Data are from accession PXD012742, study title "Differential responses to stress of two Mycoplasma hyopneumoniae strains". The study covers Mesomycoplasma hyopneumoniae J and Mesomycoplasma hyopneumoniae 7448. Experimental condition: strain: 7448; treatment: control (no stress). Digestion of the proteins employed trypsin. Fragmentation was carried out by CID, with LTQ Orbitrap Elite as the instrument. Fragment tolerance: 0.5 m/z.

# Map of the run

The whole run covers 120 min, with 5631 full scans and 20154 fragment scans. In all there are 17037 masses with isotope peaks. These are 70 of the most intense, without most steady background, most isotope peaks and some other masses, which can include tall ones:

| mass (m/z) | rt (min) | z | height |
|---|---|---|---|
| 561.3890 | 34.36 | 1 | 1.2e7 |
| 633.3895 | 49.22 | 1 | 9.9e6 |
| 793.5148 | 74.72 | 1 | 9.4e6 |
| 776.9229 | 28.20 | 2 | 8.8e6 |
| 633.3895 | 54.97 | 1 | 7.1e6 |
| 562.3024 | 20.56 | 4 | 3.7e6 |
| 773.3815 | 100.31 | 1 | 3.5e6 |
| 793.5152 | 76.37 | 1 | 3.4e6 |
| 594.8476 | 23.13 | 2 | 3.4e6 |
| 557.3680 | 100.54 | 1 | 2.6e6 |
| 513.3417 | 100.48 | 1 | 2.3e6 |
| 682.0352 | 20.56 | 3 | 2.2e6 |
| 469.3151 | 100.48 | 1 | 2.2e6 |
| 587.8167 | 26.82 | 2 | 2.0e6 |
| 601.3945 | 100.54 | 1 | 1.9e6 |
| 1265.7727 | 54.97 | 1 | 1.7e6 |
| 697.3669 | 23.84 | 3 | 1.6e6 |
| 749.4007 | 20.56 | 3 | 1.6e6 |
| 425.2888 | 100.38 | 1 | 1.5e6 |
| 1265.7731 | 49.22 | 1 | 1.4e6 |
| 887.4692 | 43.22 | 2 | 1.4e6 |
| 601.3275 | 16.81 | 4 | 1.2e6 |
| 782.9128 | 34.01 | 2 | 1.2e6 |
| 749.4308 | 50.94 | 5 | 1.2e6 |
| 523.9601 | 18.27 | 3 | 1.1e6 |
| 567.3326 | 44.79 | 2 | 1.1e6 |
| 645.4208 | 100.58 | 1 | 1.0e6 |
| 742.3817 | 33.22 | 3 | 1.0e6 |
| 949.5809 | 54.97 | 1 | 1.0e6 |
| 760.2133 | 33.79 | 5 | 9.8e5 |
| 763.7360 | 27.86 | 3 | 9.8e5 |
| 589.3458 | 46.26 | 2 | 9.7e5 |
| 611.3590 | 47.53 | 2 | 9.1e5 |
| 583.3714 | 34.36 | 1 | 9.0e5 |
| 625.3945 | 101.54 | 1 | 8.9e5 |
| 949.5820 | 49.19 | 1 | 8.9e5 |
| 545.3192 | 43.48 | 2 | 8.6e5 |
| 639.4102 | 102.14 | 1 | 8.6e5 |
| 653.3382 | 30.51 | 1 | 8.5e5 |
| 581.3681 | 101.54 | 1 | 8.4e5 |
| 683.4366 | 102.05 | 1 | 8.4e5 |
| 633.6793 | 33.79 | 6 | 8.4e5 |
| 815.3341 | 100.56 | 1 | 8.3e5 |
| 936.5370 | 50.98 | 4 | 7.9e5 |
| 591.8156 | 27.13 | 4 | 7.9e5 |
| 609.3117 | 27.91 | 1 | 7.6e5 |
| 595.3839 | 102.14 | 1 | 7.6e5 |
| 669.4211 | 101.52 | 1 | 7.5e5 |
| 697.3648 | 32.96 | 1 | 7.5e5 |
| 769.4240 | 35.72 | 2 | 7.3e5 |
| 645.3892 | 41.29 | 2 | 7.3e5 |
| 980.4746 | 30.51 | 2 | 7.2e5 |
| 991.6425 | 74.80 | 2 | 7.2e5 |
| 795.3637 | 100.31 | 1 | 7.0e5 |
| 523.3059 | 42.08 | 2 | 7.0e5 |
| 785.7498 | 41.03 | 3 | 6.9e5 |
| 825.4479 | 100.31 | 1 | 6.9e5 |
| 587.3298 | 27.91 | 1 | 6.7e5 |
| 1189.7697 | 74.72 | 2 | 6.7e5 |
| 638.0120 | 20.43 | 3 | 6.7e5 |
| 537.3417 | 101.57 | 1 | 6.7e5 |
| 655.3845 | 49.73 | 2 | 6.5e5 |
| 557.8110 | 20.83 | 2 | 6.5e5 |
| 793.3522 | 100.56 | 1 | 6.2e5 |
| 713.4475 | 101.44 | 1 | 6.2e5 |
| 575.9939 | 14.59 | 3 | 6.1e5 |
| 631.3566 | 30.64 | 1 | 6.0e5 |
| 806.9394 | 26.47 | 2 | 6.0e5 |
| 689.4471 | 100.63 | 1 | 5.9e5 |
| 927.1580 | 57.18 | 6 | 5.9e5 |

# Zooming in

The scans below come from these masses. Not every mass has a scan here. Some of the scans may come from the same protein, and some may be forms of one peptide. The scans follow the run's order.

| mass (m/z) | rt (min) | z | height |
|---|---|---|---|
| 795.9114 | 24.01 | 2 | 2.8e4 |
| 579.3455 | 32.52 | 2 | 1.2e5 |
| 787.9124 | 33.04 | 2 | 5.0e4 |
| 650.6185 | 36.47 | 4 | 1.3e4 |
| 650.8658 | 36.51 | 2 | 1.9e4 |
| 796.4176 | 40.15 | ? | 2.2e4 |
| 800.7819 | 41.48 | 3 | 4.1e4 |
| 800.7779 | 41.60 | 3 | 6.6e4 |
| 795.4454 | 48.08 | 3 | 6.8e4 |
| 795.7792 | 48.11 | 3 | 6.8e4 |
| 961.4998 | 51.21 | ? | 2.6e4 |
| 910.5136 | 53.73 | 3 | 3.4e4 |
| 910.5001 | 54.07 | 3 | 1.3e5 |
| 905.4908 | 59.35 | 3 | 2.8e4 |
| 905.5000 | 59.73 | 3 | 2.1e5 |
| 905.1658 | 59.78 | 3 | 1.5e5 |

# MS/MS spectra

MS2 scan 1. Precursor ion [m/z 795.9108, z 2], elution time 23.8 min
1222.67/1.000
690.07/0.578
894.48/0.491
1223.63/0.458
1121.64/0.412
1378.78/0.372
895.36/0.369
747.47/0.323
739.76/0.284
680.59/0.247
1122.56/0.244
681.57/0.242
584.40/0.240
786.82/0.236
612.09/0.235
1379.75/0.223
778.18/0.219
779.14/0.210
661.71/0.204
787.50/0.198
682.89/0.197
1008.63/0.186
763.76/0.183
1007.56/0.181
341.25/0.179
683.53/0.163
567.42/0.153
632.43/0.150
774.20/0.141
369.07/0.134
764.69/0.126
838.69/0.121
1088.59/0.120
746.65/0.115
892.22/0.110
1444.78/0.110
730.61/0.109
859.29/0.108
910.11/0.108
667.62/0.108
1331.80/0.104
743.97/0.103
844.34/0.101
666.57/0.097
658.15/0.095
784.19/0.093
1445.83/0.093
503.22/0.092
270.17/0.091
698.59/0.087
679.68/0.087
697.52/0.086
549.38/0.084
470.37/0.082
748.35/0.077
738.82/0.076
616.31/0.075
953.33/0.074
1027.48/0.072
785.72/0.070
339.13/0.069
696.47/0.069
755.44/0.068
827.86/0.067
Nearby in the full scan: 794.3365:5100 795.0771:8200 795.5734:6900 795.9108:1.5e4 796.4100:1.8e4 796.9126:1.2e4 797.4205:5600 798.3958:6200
Hits:
* IVGVTNLM[Oxidation]DENEIK [99%]
Fragment assignments:
* 632.43 = y5
* 747.47 = y6 +D
* 894.48 = y7 +M[Oxidation]
* 1007.56 = y8 +L
* 1121.64 = y9 +N
* 1222.67 = y10 +T
* 612.09 = y10++
* 661.71 = y11++ +V
* 1378.78 = y12 +G
* 690.07 = y12++
* 270.17 = b3 +IVG
* 470.37 = b5 +VT
* 584.40 = b6 +N
* 697.52 = b7 +L
* 1088.59 = b10 +M[Oxidation]DE
* 1331.80 = b12 +NE
* 1444.78 = b13 +I
* 567.42 = b6-NH3
* 680.59 = b7-NH3
* 786.82 = precursor-H2O++
* 748.35 = y6 isotope
* 1122.56 = y9 isotope
* 1223.63 = y10 isotope
* 1379.75 = y12 isotope
* 1445.83 = b13 isotope

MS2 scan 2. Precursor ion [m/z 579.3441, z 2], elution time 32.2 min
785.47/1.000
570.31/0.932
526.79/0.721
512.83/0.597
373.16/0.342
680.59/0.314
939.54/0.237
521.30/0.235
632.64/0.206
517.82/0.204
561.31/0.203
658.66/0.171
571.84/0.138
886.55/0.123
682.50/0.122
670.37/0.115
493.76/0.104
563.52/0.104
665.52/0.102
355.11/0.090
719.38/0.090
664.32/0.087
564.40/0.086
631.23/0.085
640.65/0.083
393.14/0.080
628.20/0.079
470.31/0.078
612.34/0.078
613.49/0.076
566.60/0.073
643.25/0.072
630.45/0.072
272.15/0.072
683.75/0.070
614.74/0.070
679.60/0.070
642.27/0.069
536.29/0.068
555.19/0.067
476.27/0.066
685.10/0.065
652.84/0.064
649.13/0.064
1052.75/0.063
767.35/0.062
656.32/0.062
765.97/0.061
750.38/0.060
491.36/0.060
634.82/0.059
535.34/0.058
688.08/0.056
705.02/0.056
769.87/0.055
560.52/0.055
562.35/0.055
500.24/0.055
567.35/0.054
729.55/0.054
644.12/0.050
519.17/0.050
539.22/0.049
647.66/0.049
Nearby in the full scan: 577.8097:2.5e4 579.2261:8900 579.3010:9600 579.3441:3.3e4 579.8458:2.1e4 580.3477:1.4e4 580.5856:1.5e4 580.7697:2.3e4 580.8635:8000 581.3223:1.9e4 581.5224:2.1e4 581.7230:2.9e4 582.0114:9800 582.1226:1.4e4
Hits:
* SALTPVLKELS [99%]
Fragment assignments:
* 476.27 = y4
* 785.47 = y7 +PVL
* 393.14 = y7++
* 886.55 = y8 +T
* 272.15 = b3 +SAL
* 373.16 = b4 +T
* 470.31 = b5 +P
* 682.50 = b7 +VL
* 939.54 = b9 +KE
* 670.37 = y6-H2O
* 355.11 = b4-H2O
* 664.32 = b7-H2O
* 526.79 = b10++ or y10-H2O++
* 570.31 = precursor-H2O++

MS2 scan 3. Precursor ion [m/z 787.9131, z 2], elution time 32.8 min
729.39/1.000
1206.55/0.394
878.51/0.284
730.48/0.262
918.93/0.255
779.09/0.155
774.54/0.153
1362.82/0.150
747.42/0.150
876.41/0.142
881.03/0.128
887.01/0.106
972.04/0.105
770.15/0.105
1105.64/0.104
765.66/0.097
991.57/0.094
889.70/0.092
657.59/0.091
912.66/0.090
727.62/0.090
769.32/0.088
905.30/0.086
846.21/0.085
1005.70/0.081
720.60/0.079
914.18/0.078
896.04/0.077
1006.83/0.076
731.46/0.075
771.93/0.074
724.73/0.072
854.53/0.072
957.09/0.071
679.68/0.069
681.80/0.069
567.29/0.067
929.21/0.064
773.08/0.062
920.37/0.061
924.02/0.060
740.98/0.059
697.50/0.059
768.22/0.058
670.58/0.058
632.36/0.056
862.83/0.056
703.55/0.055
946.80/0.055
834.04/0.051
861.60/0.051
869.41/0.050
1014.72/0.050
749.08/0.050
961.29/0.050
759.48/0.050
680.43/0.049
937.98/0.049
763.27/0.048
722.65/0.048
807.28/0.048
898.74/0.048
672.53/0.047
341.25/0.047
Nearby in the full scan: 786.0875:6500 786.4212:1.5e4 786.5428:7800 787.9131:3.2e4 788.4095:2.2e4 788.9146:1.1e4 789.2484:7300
Relative to scan 1, the neutral mass is about 16.00 Da lighter. Recurring here: that scan's b7, y5 and y6. Shifted by that mass: that scan's y7 to 878.51, y8 to 991.57, y9 to 1105.64, y10 to 1206.55, y12 to 1362.82.
Hits:
* IVGVTNLMDENEIK [99%]
Fragment assignments:
* 632.36 = y5
* 747.42 = y6 +D
* 878.51 = y7 +M
* 991.57 = y8 +L
* 1105.64 = y9 +N
* 1206.55 = y10 +T
* 1362.82 = y12 +GV
* 697.50 = b7
* 729.39 = y6-H2O
* 680.43 = b7-NH3
* 341.25 = a4
* 779.09 = precursor-H2O++
* 730.48 = y6-H2O isotope

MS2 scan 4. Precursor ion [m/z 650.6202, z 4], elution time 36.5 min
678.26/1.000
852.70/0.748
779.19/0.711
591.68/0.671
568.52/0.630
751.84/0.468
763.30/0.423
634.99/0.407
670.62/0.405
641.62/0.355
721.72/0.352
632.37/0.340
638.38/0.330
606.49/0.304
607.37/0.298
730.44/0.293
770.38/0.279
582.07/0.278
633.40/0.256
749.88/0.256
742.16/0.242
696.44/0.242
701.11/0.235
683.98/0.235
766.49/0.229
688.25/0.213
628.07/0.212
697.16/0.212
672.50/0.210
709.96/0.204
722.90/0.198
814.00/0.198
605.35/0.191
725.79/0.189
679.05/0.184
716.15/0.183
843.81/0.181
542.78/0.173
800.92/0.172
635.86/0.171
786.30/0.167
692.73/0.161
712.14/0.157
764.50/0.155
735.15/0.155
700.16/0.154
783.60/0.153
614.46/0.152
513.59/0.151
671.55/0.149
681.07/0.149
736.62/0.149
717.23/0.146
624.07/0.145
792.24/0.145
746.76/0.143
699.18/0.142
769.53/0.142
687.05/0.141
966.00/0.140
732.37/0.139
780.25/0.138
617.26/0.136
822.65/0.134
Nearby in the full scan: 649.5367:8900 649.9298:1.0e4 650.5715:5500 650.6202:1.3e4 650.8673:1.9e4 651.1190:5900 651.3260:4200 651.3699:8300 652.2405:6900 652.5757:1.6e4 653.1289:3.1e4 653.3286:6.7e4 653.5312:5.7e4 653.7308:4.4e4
Hits:
* AKIVGVTNLM[Oxidation]DENEIKSALTPVLK [99%]
Fragment assignments:
* 670.62 = y6
* 721.72 = y13++
* 779.19 = y14++ +D
* 852.70 = y15++ +M[Oxidation]
* 606.49 = y16+++ +L
* 678.26 = y18+++ +TN
* 763.30 = y21+++ +VGV
* 568.52 = b6
* 783.60 = b8 +TN
* 822.65 = b15++
* 591.68 = b16+++ +K
* 671.55 = y6 isotope

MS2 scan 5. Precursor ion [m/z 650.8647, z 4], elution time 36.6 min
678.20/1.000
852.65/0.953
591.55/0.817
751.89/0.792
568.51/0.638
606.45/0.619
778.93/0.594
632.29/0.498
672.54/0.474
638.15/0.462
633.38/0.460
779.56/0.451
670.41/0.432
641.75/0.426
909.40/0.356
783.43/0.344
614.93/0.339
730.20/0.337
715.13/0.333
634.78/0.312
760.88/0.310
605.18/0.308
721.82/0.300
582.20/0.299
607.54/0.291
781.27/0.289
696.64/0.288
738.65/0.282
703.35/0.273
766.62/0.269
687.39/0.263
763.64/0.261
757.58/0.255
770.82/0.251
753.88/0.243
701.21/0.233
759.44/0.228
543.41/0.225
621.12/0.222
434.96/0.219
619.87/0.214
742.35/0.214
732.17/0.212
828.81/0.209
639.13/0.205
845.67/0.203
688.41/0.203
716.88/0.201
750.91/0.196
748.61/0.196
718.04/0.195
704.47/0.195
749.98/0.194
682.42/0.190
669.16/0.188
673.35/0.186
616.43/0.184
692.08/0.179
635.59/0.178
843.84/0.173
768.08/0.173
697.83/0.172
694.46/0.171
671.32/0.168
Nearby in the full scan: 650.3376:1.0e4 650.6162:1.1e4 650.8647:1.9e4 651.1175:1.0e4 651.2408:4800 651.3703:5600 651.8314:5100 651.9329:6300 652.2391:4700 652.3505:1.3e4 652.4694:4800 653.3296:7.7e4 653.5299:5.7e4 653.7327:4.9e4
Hits:
* AKIVGVTNLM[Oxidation]DEN[Deamidated]EIKSALTPVLK [40%]
* AKIVGVTNLM[Oxidation]DENEIKSALTPVLK with an M+1 precursor [40%]
* AKIVGVTN[Deamidated]LM[Oxidation]DENEIKSALTPVLK [5%]
Fragment assignments (first sequence):
* 670.41 = y6
* 721.82 = y13++
* 779.56 = y14++ +D
* 909.40 = y16++ +LM[Oxidation]
* 568.51 = b6
* 783.43 = b8 +TN
* 766.62 = b14++
* 671.32 = y6 isotope

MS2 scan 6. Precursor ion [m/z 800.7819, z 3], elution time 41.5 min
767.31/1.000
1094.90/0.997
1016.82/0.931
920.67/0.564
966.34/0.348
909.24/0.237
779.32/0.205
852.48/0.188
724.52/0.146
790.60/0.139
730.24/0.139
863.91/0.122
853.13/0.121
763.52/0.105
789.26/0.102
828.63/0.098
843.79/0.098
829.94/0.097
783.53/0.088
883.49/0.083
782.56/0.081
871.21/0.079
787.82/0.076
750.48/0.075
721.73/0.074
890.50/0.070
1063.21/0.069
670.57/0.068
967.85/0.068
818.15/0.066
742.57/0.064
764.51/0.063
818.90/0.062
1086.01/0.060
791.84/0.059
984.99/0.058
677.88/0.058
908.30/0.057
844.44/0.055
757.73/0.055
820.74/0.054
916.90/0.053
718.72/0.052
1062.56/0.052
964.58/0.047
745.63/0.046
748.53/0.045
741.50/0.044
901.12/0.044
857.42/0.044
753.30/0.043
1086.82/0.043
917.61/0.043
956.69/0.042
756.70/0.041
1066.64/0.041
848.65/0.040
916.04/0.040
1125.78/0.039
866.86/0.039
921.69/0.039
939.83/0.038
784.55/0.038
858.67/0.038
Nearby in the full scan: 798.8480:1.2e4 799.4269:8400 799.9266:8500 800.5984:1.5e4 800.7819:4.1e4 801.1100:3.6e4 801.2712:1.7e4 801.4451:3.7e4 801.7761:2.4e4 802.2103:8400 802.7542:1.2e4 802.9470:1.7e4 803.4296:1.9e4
Compared with scan 4, the neutral mass is about 199.13 Da lighter. Shared peaks include scan 4's y6, y14++ and y15++.
Hits:
* IVGVTNLM[Oxidation]DENEIKSALTPVLK [99%]
Fragment assignments:
* 670.57 = y6
* 741.50 = y7 +A
* 828.63 = y8 +S
* 956.69 = y9 +K
* 779.32 = y14++
* 852.48 = y15++ +M[Oxidation]
* 909.24 = y16++ +L
* 966.34 = y17++ +N
* 1016.82 = y18++ +T
* 1094.90 = y20++ +GV
* 730.24 = y20+++
* 844.44 = b8

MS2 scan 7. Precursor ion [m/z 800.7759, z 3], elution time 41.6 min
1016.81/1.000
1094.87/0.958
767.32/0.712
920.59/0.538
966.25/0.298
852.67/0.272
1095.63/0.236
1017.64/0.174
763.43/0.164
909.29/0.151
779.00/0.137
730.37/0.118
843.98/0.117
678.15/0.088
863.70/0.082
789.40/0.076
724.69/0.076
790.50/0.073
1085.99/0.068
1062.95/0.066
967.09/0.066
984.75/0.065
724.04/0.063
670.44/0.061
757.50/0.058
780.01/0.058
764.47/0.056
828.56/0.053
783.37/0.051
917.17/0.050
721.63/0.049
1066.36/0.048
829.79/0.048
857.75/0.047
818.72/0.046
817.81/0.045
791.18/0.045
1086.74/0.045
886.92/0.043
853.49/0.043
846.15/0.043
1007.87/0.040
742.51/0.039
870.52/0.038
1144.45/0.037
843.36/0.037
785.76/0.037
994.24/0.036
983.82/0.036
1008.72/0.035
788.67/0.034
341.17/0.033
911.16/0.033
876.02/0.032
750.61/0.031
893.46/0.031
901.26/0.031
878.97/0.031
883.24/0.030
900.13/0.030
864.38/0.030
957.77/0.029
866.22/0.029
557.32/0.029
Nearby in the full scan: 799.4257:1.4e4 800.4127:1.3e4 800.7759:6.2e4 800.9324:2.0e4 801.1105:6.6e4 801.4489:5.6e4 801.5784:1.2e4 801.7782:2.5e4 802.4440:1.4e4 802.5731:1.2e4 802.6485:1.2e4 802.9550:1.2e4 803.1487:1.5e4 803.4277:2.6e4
Same precursor as scan 6 and at about the same time. Recurring here: scan 6's y8, y14++, y15++, y16++, y17++, y18++, y20++ and y20+++.
Hits:
* IVGVTNLM[Oxidation]DENEIKSALTPVLK [99%]
Fragment assignments:
* 557.32 = y5
* 670.44 = y6 +L
* 828.56 = y8 +SA
* 721.63 = y13++
* 779.00 = y14++ +D
* 852.67 = y15++ +M[Oxidation]
* 909.29 = y16++ +L
* 966.25 = y17++ +N
* 1016.81 = y18++ +T
* 678.15 = y18+++
* 1094.87 = y20++ +GV
* 730.37 = y20+++
* 763.43 = y21+++ +V

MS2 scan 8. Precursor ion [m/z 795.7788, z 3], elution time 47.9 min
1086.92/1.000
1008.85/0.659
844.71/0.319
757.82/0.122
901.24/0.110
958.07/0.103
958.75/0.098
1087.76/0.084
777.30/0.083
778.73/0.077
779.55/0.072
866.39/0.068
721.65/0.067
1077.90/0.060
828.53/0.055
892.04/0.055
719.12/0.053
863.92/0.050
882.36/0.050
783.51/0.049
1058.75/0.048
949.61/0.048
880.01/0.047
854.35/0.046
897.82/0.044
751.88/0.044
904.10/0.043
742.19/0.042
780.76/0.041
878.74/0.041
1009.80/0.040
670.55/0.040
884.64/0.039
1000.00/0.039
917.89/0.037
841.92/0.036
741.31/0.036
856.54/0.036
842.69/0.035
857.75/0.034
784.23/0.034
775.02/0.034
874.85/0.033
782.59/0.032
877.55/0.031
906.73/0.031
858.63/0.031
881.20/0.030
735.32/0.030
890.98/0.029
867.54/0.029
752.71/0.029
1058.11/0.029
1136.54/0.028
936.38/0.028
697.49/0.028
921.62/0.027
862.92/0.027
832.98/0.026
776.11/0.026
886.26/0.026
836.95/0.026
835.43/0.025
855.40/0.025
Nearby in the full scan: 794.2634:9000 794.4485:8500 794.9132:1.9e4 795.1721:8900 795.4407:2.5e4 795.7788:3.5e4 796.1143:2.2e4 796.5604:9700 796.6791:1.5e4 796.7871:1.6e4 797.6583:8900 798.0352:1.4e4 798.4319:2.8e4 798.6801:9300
Hits:
* IVGVTNLMDENEIKSALTPVLK with an M+1 precursor [60%]
* IVGVTNLMDEN[Deamidated]EIKSALTPVLK [25%]
* IVGVTN[Deamidated]LMDENEIKSALTPVLK [15%]
The extra dalton could be deamidation or an isotope peak.
Fragment assignments (first sequence):
* 844.71 = y15++
* 901.24 = y16++ +L
* 958.07 = y17++ +N
* 1008.85 = y18++ +T
* 1086.92 = y20++ +GV
* 757.82 = y21+++ +V
* 697.49 = b7

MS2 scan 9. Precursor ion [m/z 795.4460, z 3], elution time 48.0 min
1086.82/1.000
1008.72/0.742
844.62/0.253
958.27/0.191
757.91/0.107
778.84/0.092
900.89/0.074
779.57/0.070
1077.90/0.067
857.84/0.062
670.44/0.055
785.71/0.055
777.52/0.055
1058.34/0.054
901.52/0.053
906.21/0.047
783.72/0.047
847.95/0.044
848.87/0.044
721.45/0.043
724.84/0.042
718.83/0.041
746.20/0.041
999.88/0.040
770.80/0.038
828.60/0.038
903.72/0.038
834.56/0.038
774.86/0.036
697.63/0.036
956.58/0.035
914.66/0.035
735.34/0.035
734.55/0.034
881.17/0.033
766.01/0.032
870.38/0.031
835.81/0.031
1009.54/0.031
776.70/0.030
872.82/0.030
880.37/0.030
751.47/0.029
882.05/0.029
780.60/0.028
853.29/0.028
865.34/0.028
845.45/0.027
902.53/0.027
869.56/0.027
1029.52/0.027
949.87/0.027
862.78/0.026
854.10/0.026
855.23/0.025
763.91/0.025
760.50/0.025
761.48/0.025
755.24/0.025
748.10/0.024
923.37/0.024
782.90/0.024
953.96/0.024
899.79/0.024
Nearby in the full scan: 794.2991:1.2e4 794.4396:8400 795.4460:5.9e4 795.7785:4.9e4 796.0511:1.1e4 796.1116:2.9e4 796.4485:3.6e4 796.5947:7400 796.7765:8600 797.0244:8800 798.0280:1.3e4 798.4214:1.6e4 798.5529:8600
Relative to scan 7, this peptide measures about 15.99 Da lighter. The peaks in common include scan 7's y6. Moved by the same mass, divided by the ion's charge: that scan's y15++ to 844.62, y17++ to 958.27, y18++ to 1008.72, y20++ to 1086.82, y21+++ to 757.91.
Hits:
* IVGVTNLMDENEIKSALTPVLK [99%]
Fragment assignments:
* 670.44 = y6
* 844.62 = y15++
* 958.27 = y17++ +NL
* 1008.72 = y18++ +T
* 1086.82 = y20++ +GV
* 757.91 = y21+++ +V
* 778.84 = y14++ or b14++

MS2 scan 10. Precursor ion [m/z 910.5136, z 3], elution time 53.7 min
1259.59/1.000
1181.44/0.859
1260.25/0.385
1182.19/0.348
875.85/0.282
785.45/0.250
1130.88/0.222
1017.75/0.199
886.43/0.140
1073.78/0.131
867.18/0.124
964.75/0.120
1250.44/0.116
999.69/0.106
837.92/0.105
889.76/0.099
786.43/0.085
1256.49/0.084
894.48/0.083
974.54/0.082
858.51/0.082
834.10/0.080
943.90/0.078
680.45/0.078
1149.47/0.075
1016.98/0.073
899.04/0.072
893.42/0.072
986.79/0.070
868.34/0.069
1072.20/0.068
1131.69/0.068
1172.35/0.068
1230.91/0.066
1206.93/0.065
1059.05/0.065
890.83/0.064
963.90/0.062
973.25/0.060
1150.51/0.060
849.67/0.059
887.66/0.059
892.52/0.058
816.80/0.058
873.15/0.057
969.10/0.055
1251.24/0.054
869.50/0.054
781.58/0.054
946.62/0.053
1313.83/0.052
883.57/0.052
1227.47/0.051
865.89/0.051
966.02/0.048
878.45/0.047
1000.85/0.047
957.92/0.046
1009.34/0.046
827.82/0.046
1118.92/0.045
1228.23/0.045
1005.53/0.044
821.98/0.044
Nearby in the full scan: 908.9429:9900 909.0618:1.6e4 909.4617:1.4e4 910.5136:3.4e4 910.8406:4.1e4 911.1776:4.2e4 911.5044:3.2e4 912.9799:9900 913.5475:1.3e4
Relative to scan 6, this peptide measures about 329.20 Da heavier. Moved by the same mass, divided by the ion's charge: scan 6's y6 to 999.69 (y9 here), y15++ to 1016.98 (y18++ here), y16++ to 1073.78 (y19++ here), y17++ to 1130.88 (y20++ here), y18++ to 1181.44 (y21++ here).
Hits:
* IVGVTNLM[Oxidation]DENEIKSALTPVLKELS [90%]
Fragment assignments:
* 785.45 = y7
* 886.43 = y8 +T
* 999.69 = y9 +L
* 1016.98 = y18++
* 1073.78 = y19++ +L
* 1130.88 = y20++ +N
* 1181.44 = y21++ +T
* 1259.59 = y23++ +GV
* 1256.49 = b23++
* 837.92 = b23+++
* 875.85 = b24+++ +L
* 786.43 = y7 isotope
* 1000.85 = y9 isotope

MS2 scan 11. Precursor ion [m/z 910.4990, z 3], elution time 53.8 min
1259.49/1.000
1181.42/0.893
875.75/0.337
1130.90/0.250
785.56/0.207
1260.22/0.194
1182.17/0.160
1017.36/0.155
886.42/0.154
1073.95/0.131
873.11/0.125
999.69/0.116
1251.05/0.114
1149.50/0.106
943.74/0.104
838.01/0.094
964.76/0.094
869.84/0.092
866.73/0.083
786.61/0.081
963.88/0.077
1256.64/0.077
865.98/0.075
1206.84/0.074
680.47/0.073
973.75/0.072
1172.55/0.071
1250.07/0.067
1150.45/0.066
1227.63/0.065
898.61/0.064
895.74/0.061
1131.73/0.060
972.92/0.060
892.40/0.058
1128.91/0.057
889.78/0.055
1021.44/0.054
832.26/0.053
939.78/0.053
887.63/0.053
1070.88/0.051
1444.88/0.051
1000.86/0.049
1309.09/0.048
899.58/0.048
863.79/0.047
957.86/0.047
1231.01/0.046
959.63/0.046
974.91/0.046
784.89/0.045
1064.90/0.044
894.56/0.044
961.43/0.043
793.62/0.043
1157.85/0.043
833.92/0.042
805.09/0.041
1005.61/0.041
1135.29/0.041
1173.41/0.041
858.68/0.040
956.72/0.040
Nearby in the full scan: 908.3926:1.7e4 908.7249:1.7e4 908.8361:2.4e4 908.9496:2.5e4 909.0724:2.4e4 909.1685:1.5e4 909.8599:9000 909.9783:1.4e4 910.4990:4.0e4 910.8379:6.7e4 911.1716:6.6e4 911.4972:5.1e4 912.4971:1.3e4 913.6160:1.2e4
Same precursor as scan 10 and at about the same time. Shared peaks include scan 10's b24+++, y7, y9, y18++, y19++, y20++, y21++ and y23++.
Hits:
* IVGVTNLM[Oxidation]DENEIKSALTPVLKELS [99%]
Fragment assignments:
* 785.56 = y7
* 999.69 = y9 +LT
* 1157.85 = y11 +SA
* 943.74 = y17++
* 1017.36 = y18++ +M[Oxidation]
* 1073.95 = y19++ +L
* 1130.90 = y20++ +N
* 1181.42 = y21++ +T
* 1259.49 = y23++ +GV
* 873.11 = y24+++ +V
* 959.63 = b9
* 1444.88 = b13
* 865.98 = b16++ +KSA
* 838.01 = b23+++
* 875.75 = b24+++ +L
* 680.47 = b7-NH3
* 886.42 = y8 or y16++
* 786.61 = y7 isotope
* 1000.86 = y9 isotope

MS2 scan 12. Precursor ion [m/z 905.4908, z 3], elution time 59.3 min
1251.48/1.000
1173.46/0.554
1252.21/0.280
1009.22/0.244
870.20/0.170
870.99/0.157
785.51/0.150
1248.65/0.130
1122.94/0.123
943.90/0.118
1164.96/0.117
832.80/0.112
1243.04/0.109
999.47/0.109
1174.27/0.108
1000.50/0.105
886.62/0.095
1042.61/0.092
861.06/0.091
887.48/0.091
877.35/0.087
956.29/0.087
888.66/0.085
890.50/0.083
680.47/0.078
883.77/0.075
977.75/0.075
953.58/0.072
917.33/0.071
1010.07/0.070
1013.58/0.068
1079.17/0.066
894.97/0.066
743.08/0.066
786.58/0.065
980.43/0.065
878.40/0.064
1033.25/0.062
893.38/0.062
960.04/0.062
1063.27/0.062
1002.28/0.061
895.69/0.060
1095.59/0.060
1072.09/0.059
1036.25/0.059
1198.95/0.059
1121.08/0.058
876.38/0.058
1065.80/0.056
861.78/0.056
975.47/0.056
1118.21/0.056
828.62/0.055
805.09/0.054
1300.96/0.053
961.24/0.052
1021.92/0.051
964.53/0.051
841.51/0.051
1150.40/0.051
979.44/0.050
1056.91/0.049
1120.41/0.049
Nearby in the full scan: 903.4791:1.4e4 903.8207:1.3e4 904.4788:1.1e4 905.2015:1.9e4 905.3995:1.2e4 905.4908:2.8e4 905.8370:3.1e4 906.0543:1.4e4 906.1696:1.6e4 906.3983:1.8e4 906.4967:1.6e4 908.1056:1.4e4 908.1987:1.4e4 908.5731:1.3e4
Hits:
* IVGVTN[Deamidated]LMDENEIKSALTPVLKELS [40%]
* IVGVTNLMDEN[Deamidated]EIKSALTPVLKELS [30%]
The doubt is over which residue is modified.
Fragment assignments (first sequence):
* 785.51 = y7
* 886.62 = y8 +T
* 999.47 = y9 +L
* 943.90 = y17++
* 1009.22 = y18++ +M
* 1122.94 = y20++ +N[Deamidated]L
* 1173.46 = y21++ +T
* 1251.48 = y23++ +GV
* 1248.65 = b23++
* 786.58 = y7 isotope

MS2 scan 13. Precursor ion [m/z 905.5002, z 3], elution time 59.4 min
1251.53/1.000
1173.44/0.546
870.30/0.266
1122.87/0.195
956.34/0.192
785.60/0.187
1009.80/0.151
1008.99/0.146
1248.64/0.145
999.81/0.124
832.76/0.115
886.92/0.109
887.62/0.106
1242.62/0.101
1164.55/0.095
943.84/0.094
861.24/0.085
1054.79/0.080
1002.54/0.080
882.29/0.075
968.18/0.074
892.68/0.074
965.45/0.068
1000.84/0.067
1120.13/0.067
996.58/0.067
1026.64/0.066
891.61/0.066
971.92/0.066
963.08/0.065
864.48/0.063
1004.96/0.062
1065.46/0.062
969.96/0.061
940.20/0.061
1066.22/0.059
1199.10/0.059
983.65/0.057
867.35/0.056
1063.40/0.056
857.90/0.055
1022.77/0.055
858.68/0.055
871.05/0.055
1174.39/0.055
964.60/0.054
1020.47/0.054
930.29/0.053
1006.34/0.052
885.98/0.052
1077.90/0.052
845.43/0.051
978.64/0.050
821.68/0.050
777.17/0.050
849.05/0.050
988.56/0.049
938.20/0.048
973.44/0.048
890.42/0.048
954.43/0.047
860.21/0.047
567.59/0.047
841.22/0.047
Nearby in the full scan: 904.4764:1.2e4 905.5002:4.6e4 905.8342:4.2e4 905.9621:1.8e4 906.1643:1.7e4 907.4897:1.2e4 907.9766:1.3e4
Relative to scan 11, the neutral mass is about 15.00 Da lighter. Recurring here: that scan's y7, y9 and y17++. Moved by the same mass, divided by the ion's charge: scan 11's y21++ to 1173.44, y23++ to 1251.53.
Hits:
* IVGVTN[Deamidated]LMDENEIKSALTPVLKELS [85%]
Fragment assignments:
* 785.60 = y7
* 999.81 = y9 +LT
* 821.68 = y15++
* 943.84 = y17++ +DE
* 1008.99 = y18++ +M
* 1173.44 = y21++ +TN[Deamidated]L
* 1251.53 = y23++ +GV
* 1248.64 = b23++
* 1054.79 = b20-H2O++
* 1000.84 = y9 isotope

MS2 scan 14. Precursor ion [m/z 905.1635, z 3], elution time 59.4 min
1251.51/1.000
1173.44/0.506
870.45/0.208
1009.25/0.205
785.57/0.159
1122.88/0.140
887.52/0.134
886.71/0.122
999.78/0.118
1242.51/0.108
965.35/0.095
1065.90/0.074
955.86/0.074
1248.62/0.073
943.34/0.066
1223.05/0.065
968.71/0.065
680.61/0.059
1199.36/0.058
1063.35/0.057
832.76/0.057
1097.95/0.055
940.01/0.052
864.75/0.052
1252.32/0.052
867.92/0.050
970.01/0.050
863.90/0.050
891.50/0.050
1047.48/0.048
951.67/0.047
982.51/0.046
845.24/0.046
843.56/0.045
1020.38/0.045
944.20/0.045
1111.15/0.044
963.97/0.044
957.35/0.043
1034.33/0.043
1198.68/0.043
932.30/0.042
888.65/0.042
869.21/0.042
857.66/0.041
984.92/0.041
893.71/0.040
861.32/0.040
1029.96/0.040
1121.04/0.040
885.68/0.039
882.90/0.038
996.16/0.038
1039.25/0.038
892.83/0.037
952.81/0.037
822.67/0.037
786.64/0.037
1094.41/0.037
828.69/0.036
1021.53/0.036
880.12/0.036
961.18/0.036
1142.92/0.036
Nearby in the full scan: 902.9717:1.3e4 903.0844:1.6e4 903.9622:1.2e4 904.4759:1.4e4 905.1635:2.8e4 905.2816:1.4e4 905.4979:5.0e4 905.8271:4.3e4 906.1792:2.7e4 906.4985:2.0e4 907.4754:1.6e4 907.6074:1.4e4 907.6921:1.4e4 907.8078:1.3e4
Relative to scan 13, this peptide measures about 1.01 Da lighter. Shared peaks include scan 13's y7, y9, y18++, y21++ and y23++.
Hits:
* IVGVTNLMDENEIKSALTPVLKELS [99%]
Fragment assignments:
* 785.57 = y7
* 886.71 = y8 +T
* 999.78 = y9 +L
* 1009.25 = y18++
* 1122.88 = y20++ +NL
* 1173.44 = y21++ +T
* 1251.51 = y23++ +GV
* 965.35 = b18++
* 870.45 = b24+++
* 1242.51 = y23-H2O++
* 786.64 = y7 isotope

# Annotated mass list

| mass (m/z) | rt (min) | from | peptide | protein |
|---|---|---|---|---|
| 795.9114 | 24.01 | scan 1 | IVGVTNLM[Oxidation]DENEIK | PTS system enzyme IIB component (Q4A7Z3) |
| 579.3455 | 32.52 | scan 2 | SALTPVLKELS | PTS system enzyme IIB component (Q4A7Z3) |
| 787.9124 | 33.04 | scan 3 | IVGVTNLMDENEIK | PTS system enzyme IIB component (Q4A7Z3) |
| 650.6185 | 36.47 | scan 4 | AKIVGVTNLM[Oxidation]DENEIKSALTPVLK | PTS system enzyme IIB component (Q4A7Z3) |
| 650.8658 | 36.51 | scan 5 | AKIVGVTNLM[Oxidation]DEN[Deamidated]EIKSALTPVLK (modification uncertain) | PTS system enzyme IIB component (Q4A7Z3) |
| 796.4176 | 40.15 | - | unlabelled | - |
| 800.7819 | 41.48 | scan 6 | IVGVTNLM[Oxidation]DENEIKSALTPVLK | PTS system enzyme IIB component (Q4A7Z3) |
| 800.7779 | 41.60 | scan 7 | IVGVTNLM[Oxidation]DENEIKSALTPVLK | PTS system enzyme IIB component (Q4A7Z3) |
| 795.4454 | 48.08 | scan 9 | IVGVTNLMDENEIKSALTPVLK | PTS system enzyme IIB component (Q4A7Z3) |
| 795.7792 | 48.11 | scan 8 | IVGVTNLMDENEIKSALTPVLK with an M+1 precursor (uncertain) | PTS system enzyme IIB component (Q4A7Z3) |
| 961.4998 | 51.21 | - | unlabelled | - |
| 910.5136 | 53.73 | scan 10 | IVGVTNLM[Oxidation]DENEIKSALTPVLKELS | PTS system enzyme IIB component (Q4A7Z3) |
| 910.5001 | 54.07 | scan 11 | IVGVTNLM[Oxidation]DENEIKSALTPVLKELS | PTS system enzyme IIB component (Q4A7Z3) |
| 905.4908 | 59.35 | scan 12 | IVGVTN[Deamidated]LMDENEIKSALTPVLKELS (only a guess) | PTS system enzyme IIB component (Q4A7Z3), if the peptide is right |
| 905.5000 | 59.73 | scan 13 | IVGVTN[Deamidated]LMDENEIKSALTPVLKELS | PTS system enzyme IIB component (Q4A7Z3) |
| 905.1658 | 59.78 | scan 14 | IVGVTNLMDENEIKSALTPVLKELS | PTS system enzyme IIB component (Q4A7Z3) |

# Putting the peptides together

- Scans 1, 2, 3, 4, 5, 6, 7, 8, 9, 10, 11, 13 and 14: 5 peptides of PTS system enzyme IIB component (MHP7448_0375, Q4A7Z3). These scans cover residues 70-96 of its 96 residues. Scan 12 may belong here too.